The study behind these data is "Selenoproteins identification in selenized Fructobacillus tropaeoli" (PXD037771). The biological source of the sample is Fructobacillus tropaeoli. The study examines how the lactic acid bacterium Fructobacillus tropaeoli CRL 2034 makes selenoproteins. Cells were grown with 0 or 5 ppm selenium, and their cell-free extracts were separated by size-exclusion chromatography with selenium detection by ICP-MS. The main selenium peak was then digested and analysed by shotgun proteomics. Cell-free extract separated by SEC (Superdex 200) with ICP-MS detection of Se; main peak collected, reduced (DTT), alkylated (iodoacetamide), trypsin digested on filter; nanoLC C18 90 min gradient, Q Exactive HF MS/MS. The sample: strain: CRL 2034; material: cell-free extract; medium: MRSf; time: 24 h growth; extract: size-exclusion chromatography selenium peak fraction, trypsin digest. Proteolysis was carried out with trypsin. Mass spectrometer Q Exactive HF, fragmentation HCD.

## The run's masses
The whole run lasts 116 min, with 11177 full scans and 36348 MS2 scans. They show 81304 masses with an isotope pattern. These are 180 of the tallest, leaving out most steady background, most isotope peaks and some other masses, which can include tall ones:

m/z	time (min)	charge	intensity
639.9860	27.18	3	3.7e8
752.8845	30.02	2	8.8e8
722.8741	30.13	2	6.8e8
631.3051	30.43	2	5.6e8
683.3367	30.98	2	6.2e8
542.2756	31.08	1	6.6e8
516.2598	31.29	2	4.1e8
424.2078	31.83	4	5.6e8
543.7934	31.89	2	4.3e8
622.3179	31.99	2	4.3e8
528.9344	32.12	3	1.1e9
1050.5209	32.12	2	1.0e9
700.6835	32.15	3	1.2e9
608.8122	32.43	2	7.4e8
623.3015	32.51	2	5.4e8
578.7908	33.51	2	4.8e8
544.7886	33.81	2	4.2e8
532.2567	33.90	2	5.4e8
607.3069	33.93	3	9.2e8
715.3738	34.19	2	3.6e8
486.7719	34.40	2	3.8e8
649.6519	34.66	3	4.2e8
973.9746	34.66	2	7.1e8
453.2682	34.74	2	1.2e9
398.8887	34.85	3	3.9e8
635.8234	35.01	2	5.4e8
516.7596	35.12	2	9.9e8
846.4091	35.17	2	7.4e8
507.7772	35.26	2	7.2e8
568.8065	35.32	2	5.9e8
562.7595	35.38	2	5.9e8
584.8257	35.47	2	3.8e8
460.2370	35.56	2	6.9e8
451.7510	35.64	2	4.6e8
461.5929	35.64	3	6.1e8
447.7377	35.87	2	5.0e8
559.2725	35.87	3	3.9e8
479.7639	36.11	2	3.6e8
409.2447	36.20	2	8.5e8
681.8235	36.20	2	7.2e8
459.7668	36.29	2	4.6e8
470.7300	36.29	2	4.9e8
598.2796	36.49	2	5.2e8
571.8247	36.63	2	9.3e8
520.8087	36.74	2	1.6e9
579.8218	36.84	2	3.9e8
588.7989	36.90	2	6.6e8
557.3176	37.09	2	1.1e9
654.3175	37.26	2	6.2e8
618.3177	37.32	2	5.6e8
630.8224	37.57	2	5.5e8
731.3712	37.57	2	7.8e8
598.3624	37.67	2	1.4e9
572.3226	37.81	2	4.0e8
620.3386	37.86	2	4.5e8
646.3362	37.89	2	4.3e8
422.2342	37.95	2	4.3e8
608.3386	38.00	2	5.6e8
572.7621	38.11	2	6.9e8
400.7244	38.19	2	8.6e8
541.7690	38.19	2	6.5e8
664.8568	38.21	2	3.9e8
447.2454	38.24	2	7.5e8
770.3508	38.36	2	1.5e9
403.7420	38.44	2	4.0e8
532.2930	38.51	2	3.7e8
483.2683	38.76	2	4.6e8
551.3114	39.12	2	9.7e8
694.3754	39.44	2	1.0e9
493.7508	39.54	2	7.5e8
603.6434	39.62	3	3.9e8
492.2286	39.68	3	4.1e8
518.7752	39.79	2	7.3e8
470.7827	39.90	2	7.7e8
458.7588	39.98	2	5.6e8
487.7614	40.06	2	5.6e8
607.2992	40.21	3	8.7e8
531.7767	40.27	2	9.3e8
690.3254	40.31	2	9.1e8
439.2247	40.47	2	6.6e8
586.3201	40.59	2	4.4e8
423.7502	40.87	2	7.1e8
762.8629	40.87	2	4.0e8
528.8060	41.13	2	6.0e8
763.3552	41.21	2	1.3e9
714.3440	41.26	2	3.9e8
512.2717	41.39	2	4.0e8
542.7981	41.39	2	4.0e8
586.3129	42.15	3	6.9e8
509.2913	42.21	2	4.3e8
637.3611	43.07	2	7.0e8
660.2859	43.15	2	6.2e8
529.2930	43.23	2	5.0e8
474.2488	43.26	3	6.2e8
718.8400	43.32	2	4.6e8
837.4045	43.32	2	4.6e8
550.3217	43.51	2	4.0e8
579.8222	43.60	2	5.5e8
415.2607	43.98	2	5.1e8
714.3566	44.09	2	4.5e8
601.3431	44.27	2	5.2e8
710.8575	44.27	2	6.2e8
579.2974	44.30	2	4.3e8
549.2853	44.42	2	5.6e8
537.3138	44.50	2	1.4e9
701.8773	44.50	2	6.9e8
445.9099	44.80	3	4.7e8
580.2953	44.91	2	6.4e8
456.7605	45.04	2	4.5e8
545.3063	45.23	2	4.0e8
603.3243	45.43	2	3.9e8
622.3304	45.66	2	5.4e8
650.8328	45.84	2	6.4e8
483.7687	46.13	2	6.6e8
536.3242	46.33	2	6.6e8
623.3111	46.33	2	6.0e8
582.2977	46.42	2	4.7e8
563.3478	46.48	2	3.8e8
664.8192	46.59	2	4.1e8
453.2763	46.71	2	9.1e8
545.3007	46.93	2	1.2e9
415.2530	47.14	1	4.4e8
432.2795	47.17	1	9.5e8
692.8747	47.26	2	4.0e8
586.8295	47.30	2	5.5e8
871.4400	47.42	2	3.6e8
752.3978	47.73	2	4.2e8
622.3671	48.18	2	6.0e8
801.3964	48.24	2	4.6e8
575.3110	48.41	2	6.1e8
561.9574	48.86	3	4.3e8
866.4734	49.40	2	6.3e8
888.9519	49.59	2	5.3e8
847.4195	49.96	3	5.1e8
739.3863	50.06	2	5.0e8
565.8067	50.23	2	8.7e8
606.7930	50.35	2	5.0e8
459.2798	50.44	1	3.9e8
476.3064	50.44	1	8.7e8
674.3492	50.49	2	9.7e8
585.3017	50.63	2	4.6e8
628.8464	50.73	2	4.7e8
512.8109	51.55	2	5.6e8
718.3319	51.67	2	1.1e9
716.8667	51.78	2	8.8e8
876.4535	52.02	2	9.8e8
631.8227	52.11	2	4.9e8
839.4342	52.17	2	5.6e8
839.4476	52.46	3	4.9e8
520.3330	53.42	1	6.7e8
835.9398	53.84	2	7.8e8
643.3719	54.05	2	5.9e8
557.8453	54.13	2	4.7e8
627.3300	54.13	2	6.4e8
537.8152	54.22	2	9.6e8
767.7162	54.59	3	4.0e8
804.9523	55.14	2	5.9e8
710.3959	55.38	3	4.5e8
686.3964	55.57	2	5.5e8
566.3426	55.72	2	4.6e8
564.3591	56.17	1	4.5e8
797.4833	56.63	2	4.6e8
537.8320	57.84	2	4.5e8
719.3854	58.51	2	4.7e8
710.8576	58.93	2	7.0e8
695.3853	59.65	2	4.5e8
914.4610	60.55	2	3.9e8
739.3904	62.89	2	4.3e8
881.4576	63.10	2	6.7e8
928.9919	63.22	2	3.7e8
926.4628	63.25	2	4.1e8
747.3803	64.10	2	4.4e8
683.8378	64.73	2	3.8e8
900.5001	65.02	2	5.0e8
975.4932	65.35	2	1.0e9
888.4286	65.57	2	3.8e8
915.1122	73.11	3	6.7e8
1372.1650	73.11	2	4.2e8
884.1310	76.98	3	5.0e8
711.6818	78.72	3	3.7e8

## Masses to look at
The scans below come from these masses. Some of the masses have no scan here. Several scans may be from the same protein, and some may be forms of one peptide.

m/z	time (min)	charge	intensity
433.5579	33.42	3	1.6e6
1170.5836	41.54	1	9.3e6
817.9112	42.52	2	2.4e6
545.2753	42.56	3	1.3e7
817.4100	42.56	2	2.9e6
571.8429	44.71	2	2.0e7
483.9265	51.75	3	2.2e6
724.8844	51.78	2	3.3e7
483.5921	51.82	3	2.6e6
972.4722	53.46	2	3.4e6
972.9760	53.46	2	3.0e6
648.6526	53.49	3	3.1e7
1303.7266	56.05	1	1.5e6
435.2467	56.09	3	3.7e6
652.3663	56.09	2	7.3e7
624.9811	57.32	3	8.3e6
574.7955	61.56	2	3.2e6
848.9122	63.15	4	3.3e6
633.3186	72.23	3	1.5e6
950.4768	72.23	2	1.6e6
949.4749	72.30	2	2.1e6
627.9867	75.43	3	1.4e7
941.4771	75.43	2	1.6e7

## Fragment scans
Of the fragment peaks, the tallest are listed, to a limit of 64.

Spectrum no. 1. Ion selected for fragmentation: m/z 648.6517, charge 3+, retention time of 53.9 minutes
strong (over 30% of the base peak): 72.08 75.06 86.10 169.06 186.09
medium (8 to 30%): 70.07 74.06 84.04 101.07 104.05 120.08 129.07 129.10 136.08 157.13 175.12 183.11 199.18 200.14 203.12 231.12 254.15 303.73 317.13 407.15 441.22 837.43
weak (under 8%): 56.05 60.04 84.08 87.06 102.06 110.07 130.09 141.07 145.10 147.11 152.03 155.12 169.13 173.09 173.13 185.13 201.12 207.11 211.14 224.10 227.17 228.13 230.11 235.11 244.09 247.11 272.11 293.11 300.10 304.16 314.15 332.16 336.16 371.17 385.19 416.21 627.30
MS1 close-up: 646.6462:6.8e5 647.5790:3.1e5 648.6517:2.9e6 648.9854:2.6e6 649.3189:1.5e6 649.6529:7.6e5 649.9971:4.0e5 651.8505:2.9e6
Top hit: GQMVTAYENIPLWHER (confidence 90%)
Peak annotations: 70.07 (imm(P)) | 72.08 (imm(V)) | 74.06 (imm(T)) | 84.04 (imm(E-H2O)) | 86.10 (imm(L/I)) | 87.06 (imm(N)) | 101.07 (imm(Q)) | 102.06 (imm(E)) | 104.05 (imm(M)) | 110.07 (imm(H)) | 136.08 (imm(Y)) | 145.10 (TA-CO internal) | 169.06 (b2-NH3) | 173.09 (TA internal) | 173.13 (VT-CO internal) | 175.12 (y1) | 183.11 (VT-H2O internal) | 186.09 (b2) | 200.14 (NI-CO internal) | 201.12 (VT internal) | 203.12 (MV-CO internal) | 207.11 (AY-CO internal) | 211.14 (IP internal) | 228.13 (NI internal) | 231.12 (MV internal) | 235.11 (AY internal) | 244.09 (EN internal) | 293.11 (YE internal) | 300.10 (b3-NH3) | 304.16 (y2) | 314.15 (y4++) | 317.13 (b3) | 332.16 (MVT internal) | 336.16 (TAY internal) | 407.15 (YEN internal) | 441.22 (y3) | 627.30 (y4) | 837.43 (y6)

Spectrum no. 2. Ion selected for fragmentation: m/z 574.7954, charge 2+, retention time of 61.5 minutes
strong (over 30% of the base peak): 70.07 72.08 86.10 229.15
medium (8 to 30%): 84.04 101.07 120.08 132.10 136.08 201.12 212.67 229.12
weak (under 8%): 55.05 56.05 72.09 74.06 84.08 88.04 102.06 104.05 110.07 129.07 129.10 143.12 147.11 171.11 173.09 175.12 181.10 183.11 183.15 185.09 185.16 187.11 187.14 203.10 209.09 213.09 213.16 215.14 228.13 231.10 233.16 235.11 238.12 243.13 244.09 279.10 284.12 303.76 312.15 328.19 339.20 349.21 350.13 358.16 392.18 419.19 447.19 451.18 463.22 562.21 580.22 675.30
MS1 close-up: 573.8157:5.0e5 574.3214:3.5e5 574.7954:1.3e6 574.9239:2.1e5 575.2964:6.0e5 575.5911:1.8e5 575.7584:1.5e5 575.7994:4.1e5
Top hit: ETAYDLVQPL (confidence 45%)
Peak annotations: 70.07 (imm(P)) | 72.08 (imm(V)) | 74.06 (imm(T)) | 84.04 (imm(E-H2O)) | 86.10 (imm(L/I)) | 88.04 (imm(D)) | 101.07 (imm(Q)) | 102.06 (a1) | 132.10 (y1) | 136.08 (imm(Y)) | 173.09 (TA internal) | 185.16 (LV-CO internal) | 201.12 (DL-CO internal) | 203.10 (a2) | 213.09 (b2-H2O) | 213.16 (LV internal) | 228.13 (VQ internal) | 229.12 (DL internal) | 229.15 (y2) | 231.10 (b2) | 235.11 (AY internal) | 279.10 (YD internal) | 284.12 (b3-H2O) | 328.19 (DLV internal) | 339.20 (y3-H2O) | 350.13 (AYD internal) | 392.18 (YDL internal) | 447.19 (b4-H2O) | 451.18 (TAYD internal) | 463.22 (AYDL internal) | 562.21 (b5-H2O) | 580.22 (b5) | 675.30 (b6-H2O)

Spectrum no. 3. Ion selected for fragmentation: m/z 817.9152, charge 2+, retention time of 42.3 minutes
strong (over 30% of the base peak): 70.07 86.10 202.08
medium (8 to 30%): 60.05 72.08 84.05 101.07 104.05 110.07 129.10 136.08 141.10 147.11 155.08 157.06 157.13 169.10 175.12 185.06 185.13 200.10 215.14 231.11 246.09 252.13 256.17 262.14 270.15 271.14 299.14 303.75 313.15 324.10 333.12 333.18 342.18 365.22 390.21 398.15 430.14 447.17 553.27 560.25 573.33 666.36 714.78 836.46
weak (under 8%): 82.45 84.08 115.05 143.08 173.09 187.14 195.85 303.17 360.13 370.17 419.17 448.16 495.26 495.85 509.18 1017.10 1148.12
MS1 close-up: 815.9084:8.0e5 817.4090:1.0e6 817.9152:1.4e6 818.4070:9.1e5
Top hit: SNMNLTHGLIYSQR via the M+1 peak (confidence 99%)
Peak annotations: 60.05 (a1) | 84.05 (imm(Q-NH3)) | 86.10 (imm(L/I)) | 101.07 (imm(Q)) | 104.05 (imm(M)) | 110.07 (imm(H)) | 136.08 (imm(Y)) | 175.12 (y1) | 185.06 (b2-NH3) | 187.14 (LT-CO internal) | 202.08 (b2) | 215.14 (LT internal) | 246.09 (NM internal) | 303.17 (y2) | 333.12 (b3) | 390.21 (y3) | 419.17 (a4) | 430.14 (b4-NH3) | 447.17 (b4) | 553.27 (y4) | 560.25 (b5) | 666.36 (y5) | 836.46 (y7)

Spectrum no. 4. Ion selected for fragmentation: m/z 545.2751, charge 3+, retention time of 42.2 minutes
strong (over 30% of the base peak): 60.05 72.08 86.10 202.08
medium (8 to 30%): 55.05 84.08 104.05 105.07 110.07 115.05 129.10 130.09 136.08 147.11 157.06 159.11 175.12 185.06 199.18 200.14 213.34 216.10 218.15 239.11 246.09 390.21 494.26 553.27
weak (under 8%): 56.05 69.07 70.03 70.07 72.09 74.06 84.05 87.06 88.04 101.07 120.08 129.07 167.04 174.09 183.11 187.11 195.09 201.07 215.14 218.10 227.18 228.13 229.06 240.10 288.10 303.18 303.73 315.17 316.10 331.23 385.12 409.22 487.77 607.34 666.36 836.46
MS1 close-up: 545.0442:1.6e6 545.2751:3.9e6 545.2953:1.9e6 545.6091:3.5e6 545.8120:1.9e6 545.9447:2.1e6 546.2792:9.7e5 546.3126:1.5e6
Top hit: SNMNLTHGLIYSQR (confidence 99%)
Peak annotations: 60.05 (a1) | 74.06 (imm(T)) | 84.05 (imm(Q-NH3)) | 86.10 (imm(L/I)) | 87.06 (imm(N)) | 101.07 (imm(Q)) | 104.05 (imm(M)) | 110.07 (imm(H)) | 136.08 (imm(Y)) | 174.09 (a2) | 175.12 (y1) | 185.06 (b2-NH3) | 195.09 (HG internal) | 199.18 (LI-CO internal) | 200.14 (NL-CO internal) | 202.08 (b2) | 215.14 (LT internal) | 216.10 (SQ internal) | 218.10 (NM-CO internal) | 227.18 (LI internal) | 228.13 (NL internal) | 239.11 (TH internal) | 246.09 (NM internal) | 303.18 (y2) | 316.10 (b3-NH3) | 390.21 (y3) | 409.22 (LTHG internal) | 553.27 (y4) | 666.36 (y5) | 836.46 (y7)

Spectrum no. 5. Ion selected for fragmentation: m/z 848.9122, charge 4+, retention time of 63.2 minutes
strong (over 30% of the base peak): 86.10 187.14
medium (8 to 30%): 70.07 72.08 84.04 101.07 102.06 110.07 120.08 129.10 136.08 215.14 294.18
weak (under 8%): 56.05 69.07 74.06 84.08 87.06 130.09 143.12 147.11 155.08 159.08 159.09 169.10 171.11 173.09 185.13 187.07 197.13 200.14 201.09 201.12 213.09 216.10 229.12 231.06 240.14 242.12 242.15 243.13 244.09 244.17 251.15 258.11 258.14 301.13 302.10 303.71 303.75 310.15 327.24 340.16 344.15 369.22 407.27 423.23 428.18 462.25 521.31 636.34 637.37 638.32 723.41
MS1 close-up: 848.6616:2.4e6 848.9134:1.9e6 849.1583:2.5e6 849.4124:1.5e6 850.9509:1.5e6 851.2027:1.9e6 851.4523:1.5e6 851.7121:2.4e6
Top hit: TITAHLSQAEIDDAFDYHYHLSQVDNIFK via the M+1 peak (confidence 90%)
Peak annotations: 72.08 (imm(V)) | 74.06 (y1++) | 84.04 (imm(E-H2O)) | 84.08 (imm(K-NH3)) | 86.10 (imm(L/I)) | 87.06 (imm(N)) | 101.07 (imm(Q)) | 102.06 (imm(E)) | 110.07 (imm(H)) | 120.08 (imm(F)) | 129.10 (y1-H2O) | 130.09 (y1-NH3) | 136.08 (imm(Y)) | 147.11 (y1) | 155.08 (TA-H2O internal) | 159.08 (DA-CO internal) | 173.09 (TA internal) | 187.07 (DA internal) | 187.14 (a2) | 197.13 (b2-H2O) | 201.09 (AE internal) | 201.12 (LS internal) | 215.14 (b2) | 216.10 (SQ internal) | 229.12 (ID internal) | 231.06 (DD internal) | 243.13 (EI internal) | 251.15 (HL internal) | 294.18 (y2) | 301.13 (YH internal) | 302.10 (DDA internal) | 310.15 (TAH internal) | 344.15 (IDD internal) | 407.27 (y3) | 423.23 (y7-H2O++) | 462.25 (b9++) | 521.31 (y4) | 636.34 (y5) | 637.37 (b6)

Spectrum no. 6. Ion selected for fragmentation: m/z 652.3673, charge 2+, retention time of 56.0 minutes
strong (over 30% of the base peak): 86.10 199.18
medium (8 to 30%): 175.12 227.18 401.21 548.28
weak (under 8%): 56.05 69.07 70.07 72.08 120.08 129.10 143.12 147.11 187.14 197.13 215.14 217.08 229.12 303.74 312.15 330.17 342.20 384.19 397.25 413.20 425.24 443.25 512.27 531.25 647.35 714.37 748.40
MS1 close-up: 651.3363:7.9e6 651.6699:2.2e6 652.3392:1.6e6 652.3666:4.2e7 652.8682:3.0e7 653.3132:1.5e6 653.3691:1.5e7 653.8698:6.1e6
Top hit: IIDTLTVFPER (confidence 99%)
Peak annotations: 70.07 (imm(P)) | 72.08 (imm(V)) | 86.10 (imm(L/I)) | 120.08 (imm(F)) | 175.12 (y1) | 187.14 (TL-CO internal) | 197.13 (TL-H2O internal) | 199.18 (a2) | 215.14 (TL internal) | 217.08 (DT internal) | 227.18 (b2) | 229.12 (ID internal) | 312.15 (IDT-H2O internal) | 330.17 (IDT internal) | 342.20 (b3) | 384.19 (y3-NH3) | 401.21 (y3) | 425.24 (b4-H2O) | 443.25 (b4) | 531.25 (y4-NH3) | 548.28 (y4) | 647.35 (y5) | 748.40 (y6)

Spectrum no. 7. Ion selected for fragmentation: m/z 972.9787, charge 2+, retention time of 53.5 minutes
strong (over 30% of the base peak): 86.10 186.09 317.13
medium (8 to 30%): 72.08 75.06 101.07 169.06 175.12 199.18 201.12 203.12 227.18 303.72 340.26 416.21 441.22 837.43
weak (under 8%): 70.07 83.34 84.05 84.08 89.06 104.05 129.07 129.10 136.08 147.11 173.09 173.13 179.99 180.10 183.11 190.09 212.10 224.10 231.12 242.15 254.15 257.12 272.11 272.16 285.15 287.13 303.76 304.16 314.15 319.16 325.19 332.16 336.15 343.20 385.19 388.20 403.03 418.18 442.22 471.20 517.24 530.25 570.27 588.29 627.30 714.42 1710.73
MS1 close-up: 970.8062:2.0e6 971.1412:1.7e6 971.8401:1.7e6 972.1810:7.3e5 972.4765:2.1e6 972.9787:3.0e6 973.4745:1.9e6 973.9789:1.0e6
Top hit: GQMVTAYENIPLWHER via the M+1 peak (confidence 99%)
Peak annotations: 70.07 (imm(P)) | 72.08 (imm(V)) | 84.05 (imm(E-H2O)) | 86.10 (imm(L/I)) | 101.07 (imm(Q)) | 104.05 (imm(M)) | 136.08 (imm(Y)) | 169.06 (b2-NH3) | 173.09 (TA internal) | 173.13 (VT-CO internal) | 175.12 (y1) | 183.11 (VT-H2O internal) | 186.09 (b2) | 201.12 (VT internal) | 203.12 (MV-CO internal) | 231.12 (MV internal) | 254.15 (VTA-H2O internal) | 272.16 (VTA internal) | 287.13 (y2-NH3) | 304.16 (y2) | 317.13 (b3) | 325.19 (NIP internal) | 336.15 (TAY internal) | 441.22 (y3) | 517.24 (b5) | 570.27 (b6-H2O) | 627.30 (y4) | 837.43 (y6)

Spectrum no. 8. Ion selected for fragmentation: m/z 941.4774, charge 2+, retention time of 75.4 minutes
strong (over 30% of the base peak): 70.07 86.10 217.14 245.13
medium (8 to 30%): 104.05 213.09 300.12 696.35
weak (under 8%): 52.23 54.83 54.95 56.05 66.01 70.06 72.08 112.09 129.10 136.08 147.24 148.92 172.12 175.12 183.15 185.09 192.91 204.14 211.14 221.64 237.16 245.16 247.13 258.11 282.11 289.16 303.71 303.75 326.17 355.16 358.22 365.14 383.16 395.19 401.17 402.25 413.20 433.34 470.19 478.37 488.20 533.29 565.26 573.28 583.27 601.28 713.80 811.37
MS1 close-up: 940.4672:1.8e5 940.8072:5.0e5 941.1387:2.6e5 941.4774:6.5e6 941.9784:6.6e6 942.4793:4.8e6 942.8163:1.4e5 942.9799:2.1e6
Top hit: MILPDSTSLLDYMLNR (confidence 99%)
Peak annotations: 70.07 (imm(P)) | 86.10 (imm(L/I)) | 104.05 (imm(M)) | 112.09 (imm(R-NH3)) | 136.08 (imm(Y)) | 175.12 (y1) | 183.15 (LP-CO internal) | 185.09 (PD-CO internal) | 211.14 (LP internal) | 213.09 (PD internal) | 217.14 (a2) | 245.13 (b2) | 282.11 (PDS-H2O internal) | 289.16 (y2) | 300.12 (PDS internal) | 326.17 (LPD internal) | 358.22 (b3) | 401.17 (PDST internal) | 402.25 (y3) | 413.20 (LPDS internal) | 488.20 (PDSTS internal) | 533.29 (y4) | 601.28 (PDSTSL internal) | 696.35 (y5) | 811.37 (y6)

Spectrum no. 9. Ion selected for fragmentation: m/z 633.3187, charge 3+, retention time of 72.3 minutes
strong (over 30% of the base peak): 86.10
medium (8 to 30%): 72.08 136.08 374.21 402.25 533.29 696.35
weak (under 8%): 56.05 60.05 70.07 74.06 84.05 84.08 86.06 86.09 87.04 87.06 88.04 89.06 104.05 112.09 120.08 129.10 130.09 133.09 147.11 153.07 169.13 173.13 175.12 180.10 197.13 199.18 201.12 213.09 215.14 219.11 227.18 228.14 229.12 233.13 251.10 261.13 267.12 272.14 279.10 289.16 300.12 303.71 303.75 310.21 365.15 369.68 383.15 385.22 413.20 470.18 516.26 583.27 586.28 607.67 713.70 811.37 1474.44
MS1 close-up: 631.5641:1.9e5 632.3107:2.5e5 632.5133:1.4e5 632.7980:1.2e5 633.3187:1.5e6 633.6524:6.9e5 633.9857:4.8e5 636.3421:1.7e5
Compared with scan 8, the neutral mass is about 15.99 Da heavier. Recurring here: scan 8's y1, y2, y3, y4, y5 and y6. Shifted by that mass: that scan's b2 to 261.13, b3 to 374.21.
Top hit: M[Oxidation]ILPDSTSLLDYMLNR (confidence 99%)
Peak annotations: 60.05 (imm(S)) | 70.07 (imm(P)) | 74.06 (imm(T)) | 86.10 (imm(L/I)) | 87.06 (imm(N)) | 88.04 (imm(D)) | 104.05 (imm(M)) | 112.09 (imm(R-NH3)) | 136.08 (imm(Y)) | 173.13 (SL-CO internal) | 175.12 (y1) | 197.13 (b2-CH4SO) | 199.18 (IL-CO internal) | 201.12 (SL internal) | 213.09 (PD internal) | 227.18 (IL internal) | 228.14 (LN internal) | 229.12 (LD internal) | 233.13 (a2) | 251.10 (DY-CO internal) | 261.13 (b2) | 272.14 (y2-NH3) | 279.10 (DY internal) | 289.16 (y2) | 300.12 (PDS internal) | 310.21 (b3-CH4SO) | 374.21 (b3) | 385.22 (y3-NH3) | 402.25 (y3) | 516.26 (y4-NH3) | 533.29 (y4) | 696.35 (y5) | 811.37 (y6)

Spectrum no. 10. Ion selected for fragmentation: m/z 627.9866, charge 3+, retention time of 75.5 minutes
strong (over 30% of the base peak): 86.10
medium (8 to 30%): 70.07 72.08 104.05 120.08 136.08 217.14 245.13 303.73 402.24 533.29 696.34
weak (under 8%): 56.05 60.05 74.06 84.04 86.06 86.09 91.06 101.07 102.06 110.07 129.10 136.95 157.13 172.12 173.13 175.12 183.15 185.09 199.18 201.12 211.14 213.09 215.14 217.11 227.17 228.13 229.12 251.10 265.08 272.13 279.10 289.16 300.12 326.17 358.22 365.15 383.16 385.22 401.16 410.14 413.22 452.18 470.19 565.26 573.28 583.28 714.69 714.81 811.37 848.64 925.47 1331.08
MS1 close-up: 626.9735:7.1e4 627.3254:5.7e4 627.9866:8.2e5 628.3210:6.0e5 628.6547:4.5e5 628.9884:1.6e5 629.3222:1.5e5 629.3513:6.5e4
Same neutral mass as scan 8, in a different charge state and at about the same time. The peaks in common include scan 8's b2, b3, y1, y2, y3, y4, y5 and y6.
Top hit: MILPDSTSLLDYMLNR (confidence 99%)
Peak annotations: 60.05 (imm(S)) | 70.07 (imm(P)) | 74.06 (imm(T)) | 86.10 (imm(L/I)) | 104.05 (imm(M)) | 136.08 (imm(Y)) | 173.13 (SL-CO internal) | 175.12 (y1) | 183.15 (LP-CO internal) | 185.09 (PD-CO internal) | 199.18 (IL-CO internal) | 201.12 (SL internal) | 211.14 (LP internal) | 213.09 (PD internal) | 217.14 (a2) | 227.17 (IL internal) | 228.13 (LN internal) | 229.12 (LD internal) | 245.13 (b2) | 251.10 (DY-CO internal) | 272.13 (y2-NH3) | 279.10 (DY internal) | 289.16 (y2) | 300.12 (PDS internal) | 326.17 (LPD internal) | 358.22 (b3) | 385.22 (y3-NH3) | 401.16 (PDST internal) | 402.24 (y3) | 410.14 (DYM internal) | 533.29 (y4) | 696.34 (y5) | 811.37 (y6)

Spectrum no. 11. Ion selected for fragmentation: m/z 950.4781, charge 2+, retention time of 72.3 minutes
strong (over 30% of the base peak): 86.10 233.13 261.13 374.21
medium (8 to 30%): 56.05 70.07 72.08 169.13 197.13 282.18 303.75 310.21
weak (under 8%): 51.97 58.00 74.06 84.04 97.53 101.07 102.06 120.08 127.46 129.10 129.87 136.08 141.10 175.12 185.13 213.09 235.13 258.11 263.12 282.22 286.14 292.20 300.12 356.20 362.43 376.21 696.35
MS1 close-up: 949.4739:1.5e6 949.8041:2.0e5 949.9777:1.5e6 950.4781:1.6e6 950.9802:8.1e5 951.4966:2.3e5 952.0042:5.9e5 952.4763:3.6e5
Top hit: no peptide assigned

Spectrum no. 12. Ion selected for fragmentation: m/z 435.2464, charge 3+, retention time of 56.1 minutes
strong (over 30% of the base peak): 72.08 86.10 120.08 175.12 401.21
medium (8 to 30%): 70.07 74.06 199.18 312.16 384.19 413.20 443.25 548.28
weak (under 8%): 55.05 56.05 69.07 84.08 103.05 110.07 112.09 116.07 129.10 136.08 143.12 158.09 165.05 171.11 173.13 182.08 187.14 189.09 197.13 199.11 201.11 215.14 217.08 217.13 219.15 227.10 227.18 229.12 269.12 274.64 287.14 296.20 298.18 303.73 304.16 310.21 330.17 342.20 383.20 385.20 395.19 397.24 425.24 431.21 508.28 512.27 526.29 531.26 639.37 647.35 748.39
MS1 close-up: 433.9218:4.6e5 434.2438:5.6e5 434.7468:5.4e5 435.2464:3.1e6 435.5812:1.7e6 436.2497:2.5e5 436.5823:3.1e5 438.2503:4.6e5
The same neutral mass as scan 6, at another charge and at about the same time. Shared peaks include scan 6's b2, b3, b4, y1, y3, y4, y5 and y6.
Top hit: IIDTLTVFPER (confidence 99%)
Peak annotations: 70.07 (imm(P)) | 72.08 (imm(V)) | 74.06 (imm(T)) | 86.10 (imm(L/I)) | 112.09 (imm(R-NH3)) | 120.08 (imm(F)) | 158.09 (y1-NH3) | 175.12 (y1) | 187.14 (TL-CO internal) | 189.09 (DT-CO internal) | 197.13 (TL-H2O internal) | 199.11 (PE-CO internal) | 199.18 (a2) | 215.14 (TL internal) | 217.08 (DT internal) | 227.10 (PE internal) | 227.18 (b2) | 229.12 (ID internal) | 274.64 (y4++) | 287.14 (y2-NH3) | 304.16 (y2) | 312.16 (IDT-H2O internal) | 330.17 (IDT internal) | 342.20 (b3) | 383.20 (y3-H2O) | 384.19 (y3-NH3) | 401.21 (y3) | 425.24 (b4-H2O) | 431.21 (DTLT internal) | 443.25 (b4) | 531.26 (y4-NH3) | 548.28 (y4) | 639.37 (b6-H2O) | 647.35 (y5) | 748.39 (y6)

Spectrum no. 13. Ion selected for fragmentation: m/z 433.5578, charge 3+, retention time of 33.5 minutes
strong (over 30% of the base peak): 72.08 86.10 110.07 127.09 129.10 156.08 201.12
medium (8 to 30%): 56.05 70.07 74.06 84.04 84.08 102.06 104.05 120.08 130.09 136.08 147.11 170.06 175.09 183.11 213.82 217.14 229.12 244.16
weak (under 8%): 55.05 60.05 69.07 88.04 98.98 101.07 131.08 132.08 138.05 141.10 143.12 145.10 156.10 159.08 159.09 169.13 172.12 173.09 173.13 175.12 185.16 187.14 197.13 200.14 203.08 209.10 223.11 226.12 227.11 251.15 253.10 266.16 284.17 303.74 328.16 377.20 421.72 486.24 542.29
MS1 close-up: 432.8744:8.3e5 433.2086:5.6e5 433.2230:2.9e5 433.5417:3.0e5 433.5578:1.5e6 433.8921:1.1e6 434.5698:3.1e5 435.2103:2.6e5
Top hit: DLVEGDKTITAH (confidence 85%)
Peak annotations: 72.08 (imm(V)) | 74.06 (imm(T)) | 84.04 (imm(E-H2O)) | 84.08 (imm(K-NH3)) | 86.10 (imm(L/I)) | 88.04 (a1) | 102.06 (imm(E)) | 110.07 (imm(H)) | 145.10 (TA-CO internal) | 156.08 (y1) | 173.09 (TA internal) | 201.12 (a2) | 209.10 (y2-H2O) | 227.11 (y2) | 229.12 (b2) | 328.16 (y3) | 421.72 (y8++) | 486.24 (y9++) | 542.29 (y5)

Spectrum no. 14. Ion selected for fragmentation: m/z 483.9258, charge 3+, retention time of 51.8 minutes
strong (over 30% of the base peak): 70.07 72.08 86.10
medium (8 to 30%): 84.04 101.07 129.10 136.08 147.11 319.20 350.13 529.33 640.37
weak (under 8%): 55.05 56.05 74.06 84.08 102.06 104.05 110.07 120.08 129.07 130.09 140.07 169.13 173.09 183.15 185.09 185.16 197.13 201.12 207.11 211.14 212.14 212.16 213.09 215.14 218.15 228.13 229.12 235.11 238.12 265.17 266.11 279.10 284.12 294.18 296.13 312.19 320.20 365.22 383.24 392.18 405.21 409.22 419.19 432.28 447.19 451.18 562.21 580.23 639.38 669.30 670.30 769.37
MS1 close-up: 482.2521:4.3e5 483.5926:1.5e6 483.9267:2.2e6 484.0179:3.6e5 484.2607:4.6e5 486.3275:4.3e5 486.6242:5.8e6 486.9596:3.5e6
Top hit: ETAYDLVQPLTAK via the M+1 peak (confidence 99%)
Peak annotations: 70.07 (imm(P)) | 72.08 (imm(V)) | 74.06 (y1++) | 84.04 (imm(E-H2O)) | 84.08 (imm(K-NH3)) | 86.10 (imm(L/I)) | 101.07 (imm(Q)) | 102.06 (a1) | 129.10 (y1-H2O) | 130.09 (y1-NH3) | 136.08 (imm(Y)) | 147.11 (y1) | 173.09 (TA internal) | 183.15 (PL-CO internal) | 197.13 (LT-H2O internal) | 201.12 (y2-NH3) | 207.11 (AY-CO internal) | 211.14 (PL internal) | 213.09 (b2-H2O) | 215.14 (LT internal) | 218.15 (y2) | 228.13 (VQ internal) | 229.12 (DL internal) | 235.11 (AY internal) | 265.17 (y5++) | 279.10 (YD internal) | 284.12 (b3-H2O) | 294.18 (PLT-H2O internal) | 312.19 (PLT internal) | 319.20 (y3) | 320.20 (y6-H2O++) | 350.13 (AYD internal) | 392.18 (YDL internal) | 432.28 (y4) | 447.19 (b4-H2O) | 451.18 (TAYD internal) | 529.33 (y5) | 562.21 (b5-H2O) | 580.23 (b5) | 639.38 (y6-H2O) | 640.37 (y6-NH3)

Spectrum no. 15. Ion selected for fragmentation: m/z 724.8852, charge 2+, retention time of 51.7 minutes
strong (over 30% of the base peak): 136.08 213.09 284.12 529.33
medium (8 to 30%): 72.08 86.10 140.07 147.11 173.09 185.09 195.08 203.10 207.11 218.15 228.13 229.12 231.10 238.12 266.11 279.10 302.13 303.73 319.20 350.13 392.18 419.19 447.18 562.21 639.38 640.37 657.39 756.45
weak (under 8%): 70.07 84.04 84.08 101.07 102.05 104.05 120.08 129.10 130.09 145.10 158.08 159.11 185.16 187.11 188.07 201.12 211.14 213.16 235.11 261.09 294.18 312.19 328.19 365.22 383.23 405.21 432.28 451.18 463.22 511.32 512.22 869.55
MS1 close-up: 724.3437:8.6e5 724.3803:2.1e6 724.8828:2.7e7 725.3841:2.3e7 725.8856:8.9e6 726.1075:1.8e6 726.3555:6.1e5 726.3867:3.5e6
Top hit: ETAYDLVQPLTAK (confidence 99%)
Peak annotations: 70.07 (imm(P)) | 72.08 (imm(V)) | 84.04 (imm(E-H2O)) | 84.08 (imm(K-NH3)) | 86.10 (imm(L/I)) | 101.07 (imm(Q)) | 102.05 (a1) | 129.10 (y1-H2O) | 130.09 (y1-NH3) | 136.08 (imm(Y)) | 145.10 (TA-CO internal) | 147.11 (y1) | 173.09 (TA internal) | 185.16 (LV-CO internal) | 201.12 (y2-NH3) | 203.10 (a2) | 207.11 (AY-CO internal) | 211.14 (PL internal) | 213.09 (b2-H2O) | 213.16 (LV internal) | 218.15 (y2) | 228.13 (VQ internal) | 229.12 (DL internal) | 231.10 (b2) | 235.11 (AY internal) | 279.10 (YD internal) | 284.12 (b3-H2O) | 294.18 (PLT-H2O internal) | 302.13 (b3) | 312.19 (PLT internal) | 319.20 (y3) | 328.19 (DLV internal) | 350.13 (AYD internal) | 383.23 (PLTA internal) | 392.18 (YDL internal) | 432.28 (y4) | 447.18 (b4-H2O) | 463.22 (AYDL internal) | 511.32 (y5-H2O) | 529.33 (y5) | 562.21 (b5-H2O) | 639.38 (y6-H2O) | 640.37 (y6-NH3) | 657.39 (y6) | 756.45 (y7) | 869.55 (y8)

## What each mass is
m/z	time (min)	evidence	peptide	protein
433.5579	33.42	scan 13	DLVEGDKTITAH	Adenylosuccinate lyase (A0ABN9YIQ0)
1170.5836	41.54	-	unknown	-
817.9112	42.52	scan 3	SNMNLTHGLIYSQR via the M+1 peak	Adenylosuccinate lyase (A0ABN9YIQ0)
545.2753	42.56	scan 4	SNMNLTHGLIYSQR	Adenylosuccinate lyase (A0ABN9YIQ0)
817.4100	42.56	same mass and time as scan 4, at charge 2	SNMNLTHGLIYSQR	Adenylosuccinate lyase (A0ABN9YIQ0)
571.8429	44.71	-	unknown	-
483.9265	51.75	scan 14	ETAYDLVQPLTAK via the M+1 peak	Adenylosuccinate lyase (A0ABN9YIQ0)
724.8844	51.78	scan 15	ETAYDLVQPLTAK	Adenylosuccinate lyase (A0ABN9YIQ0)
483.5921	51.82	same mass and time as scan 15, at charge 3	ETAYDLVQPLTAK	Adenylosuccinate lyase (A0ABN9YIQ0)
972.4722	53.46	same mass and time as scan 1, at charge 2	GQMVTAYENIPLWHER	Adenylosuccinate lyase (A0ABN9YIQ0)
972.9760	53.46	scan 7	GQMVTAYENIPLWHER via the M+1 peak	Adenylosuccinate lyase (A0ABN9YIQ0)
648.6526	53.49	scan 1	GQMVTAYENIPLWHER	Adenylosuccinate lyase (A0ABN9YIQ0)
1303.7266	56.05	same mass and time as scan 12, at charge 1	IIDTLTVFPER	Adenylosuccinate lyase (A0ABN9YIQ0)
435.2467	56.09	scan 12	IIDTLTVFPER	Adenylosuccinate lyase (A0ABN9YIQ0)
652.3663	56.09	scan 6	IIDTLTVFPER	Adenylosuccinate lyase (A0ABN9YIQ0)
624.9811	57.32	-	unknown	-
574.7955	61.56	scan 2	ETAYDLVQPL (only a guess)	Adenylosuccinate lyase (A0ABN9YIQ0), if the peptide is right
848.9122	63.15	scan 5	TITAHLSQAEIDDAFDYHYHLSQVDNIFK via the M+1 peak	Adenylosuccinate lyase (A0ABN9YIQ0)
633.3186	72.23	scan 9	M[Oxidation]ILPDSTSLLDYMLNR	Adenylosuccinate lyase (A0ABN9YIQ0)
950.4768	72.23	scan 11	unknown	-
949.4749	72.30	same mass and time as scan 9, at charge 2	M[Oxidation]ILPDSTSLLDYMLNR	Adenylosuccinate lyase (A0ABN9YIQ0)
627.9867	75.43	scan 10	MILPDSTSLLDYMLNR	Adenylosuccinate lyase (A0ABN9YIQ0)
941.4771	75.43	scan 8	MILPDSTSLLDYMLNR	Adenylosuccinate lyase (A0ABN9YIQ0)

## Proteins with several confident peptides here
- Scans 1, 3, 4, 5, 6, 7, 8, 9, 10, 12, 13, 14 and 15: 7 peptides of Adenylosuccinate lyase (R53137_KAKDMLNK_00058, A0ABN9YIQ0). These scans cover residues 286-301, 311-326, 330-340, 343-356, 369-381 and 391-426 of its 432 residues. Scan 2 may belong here too.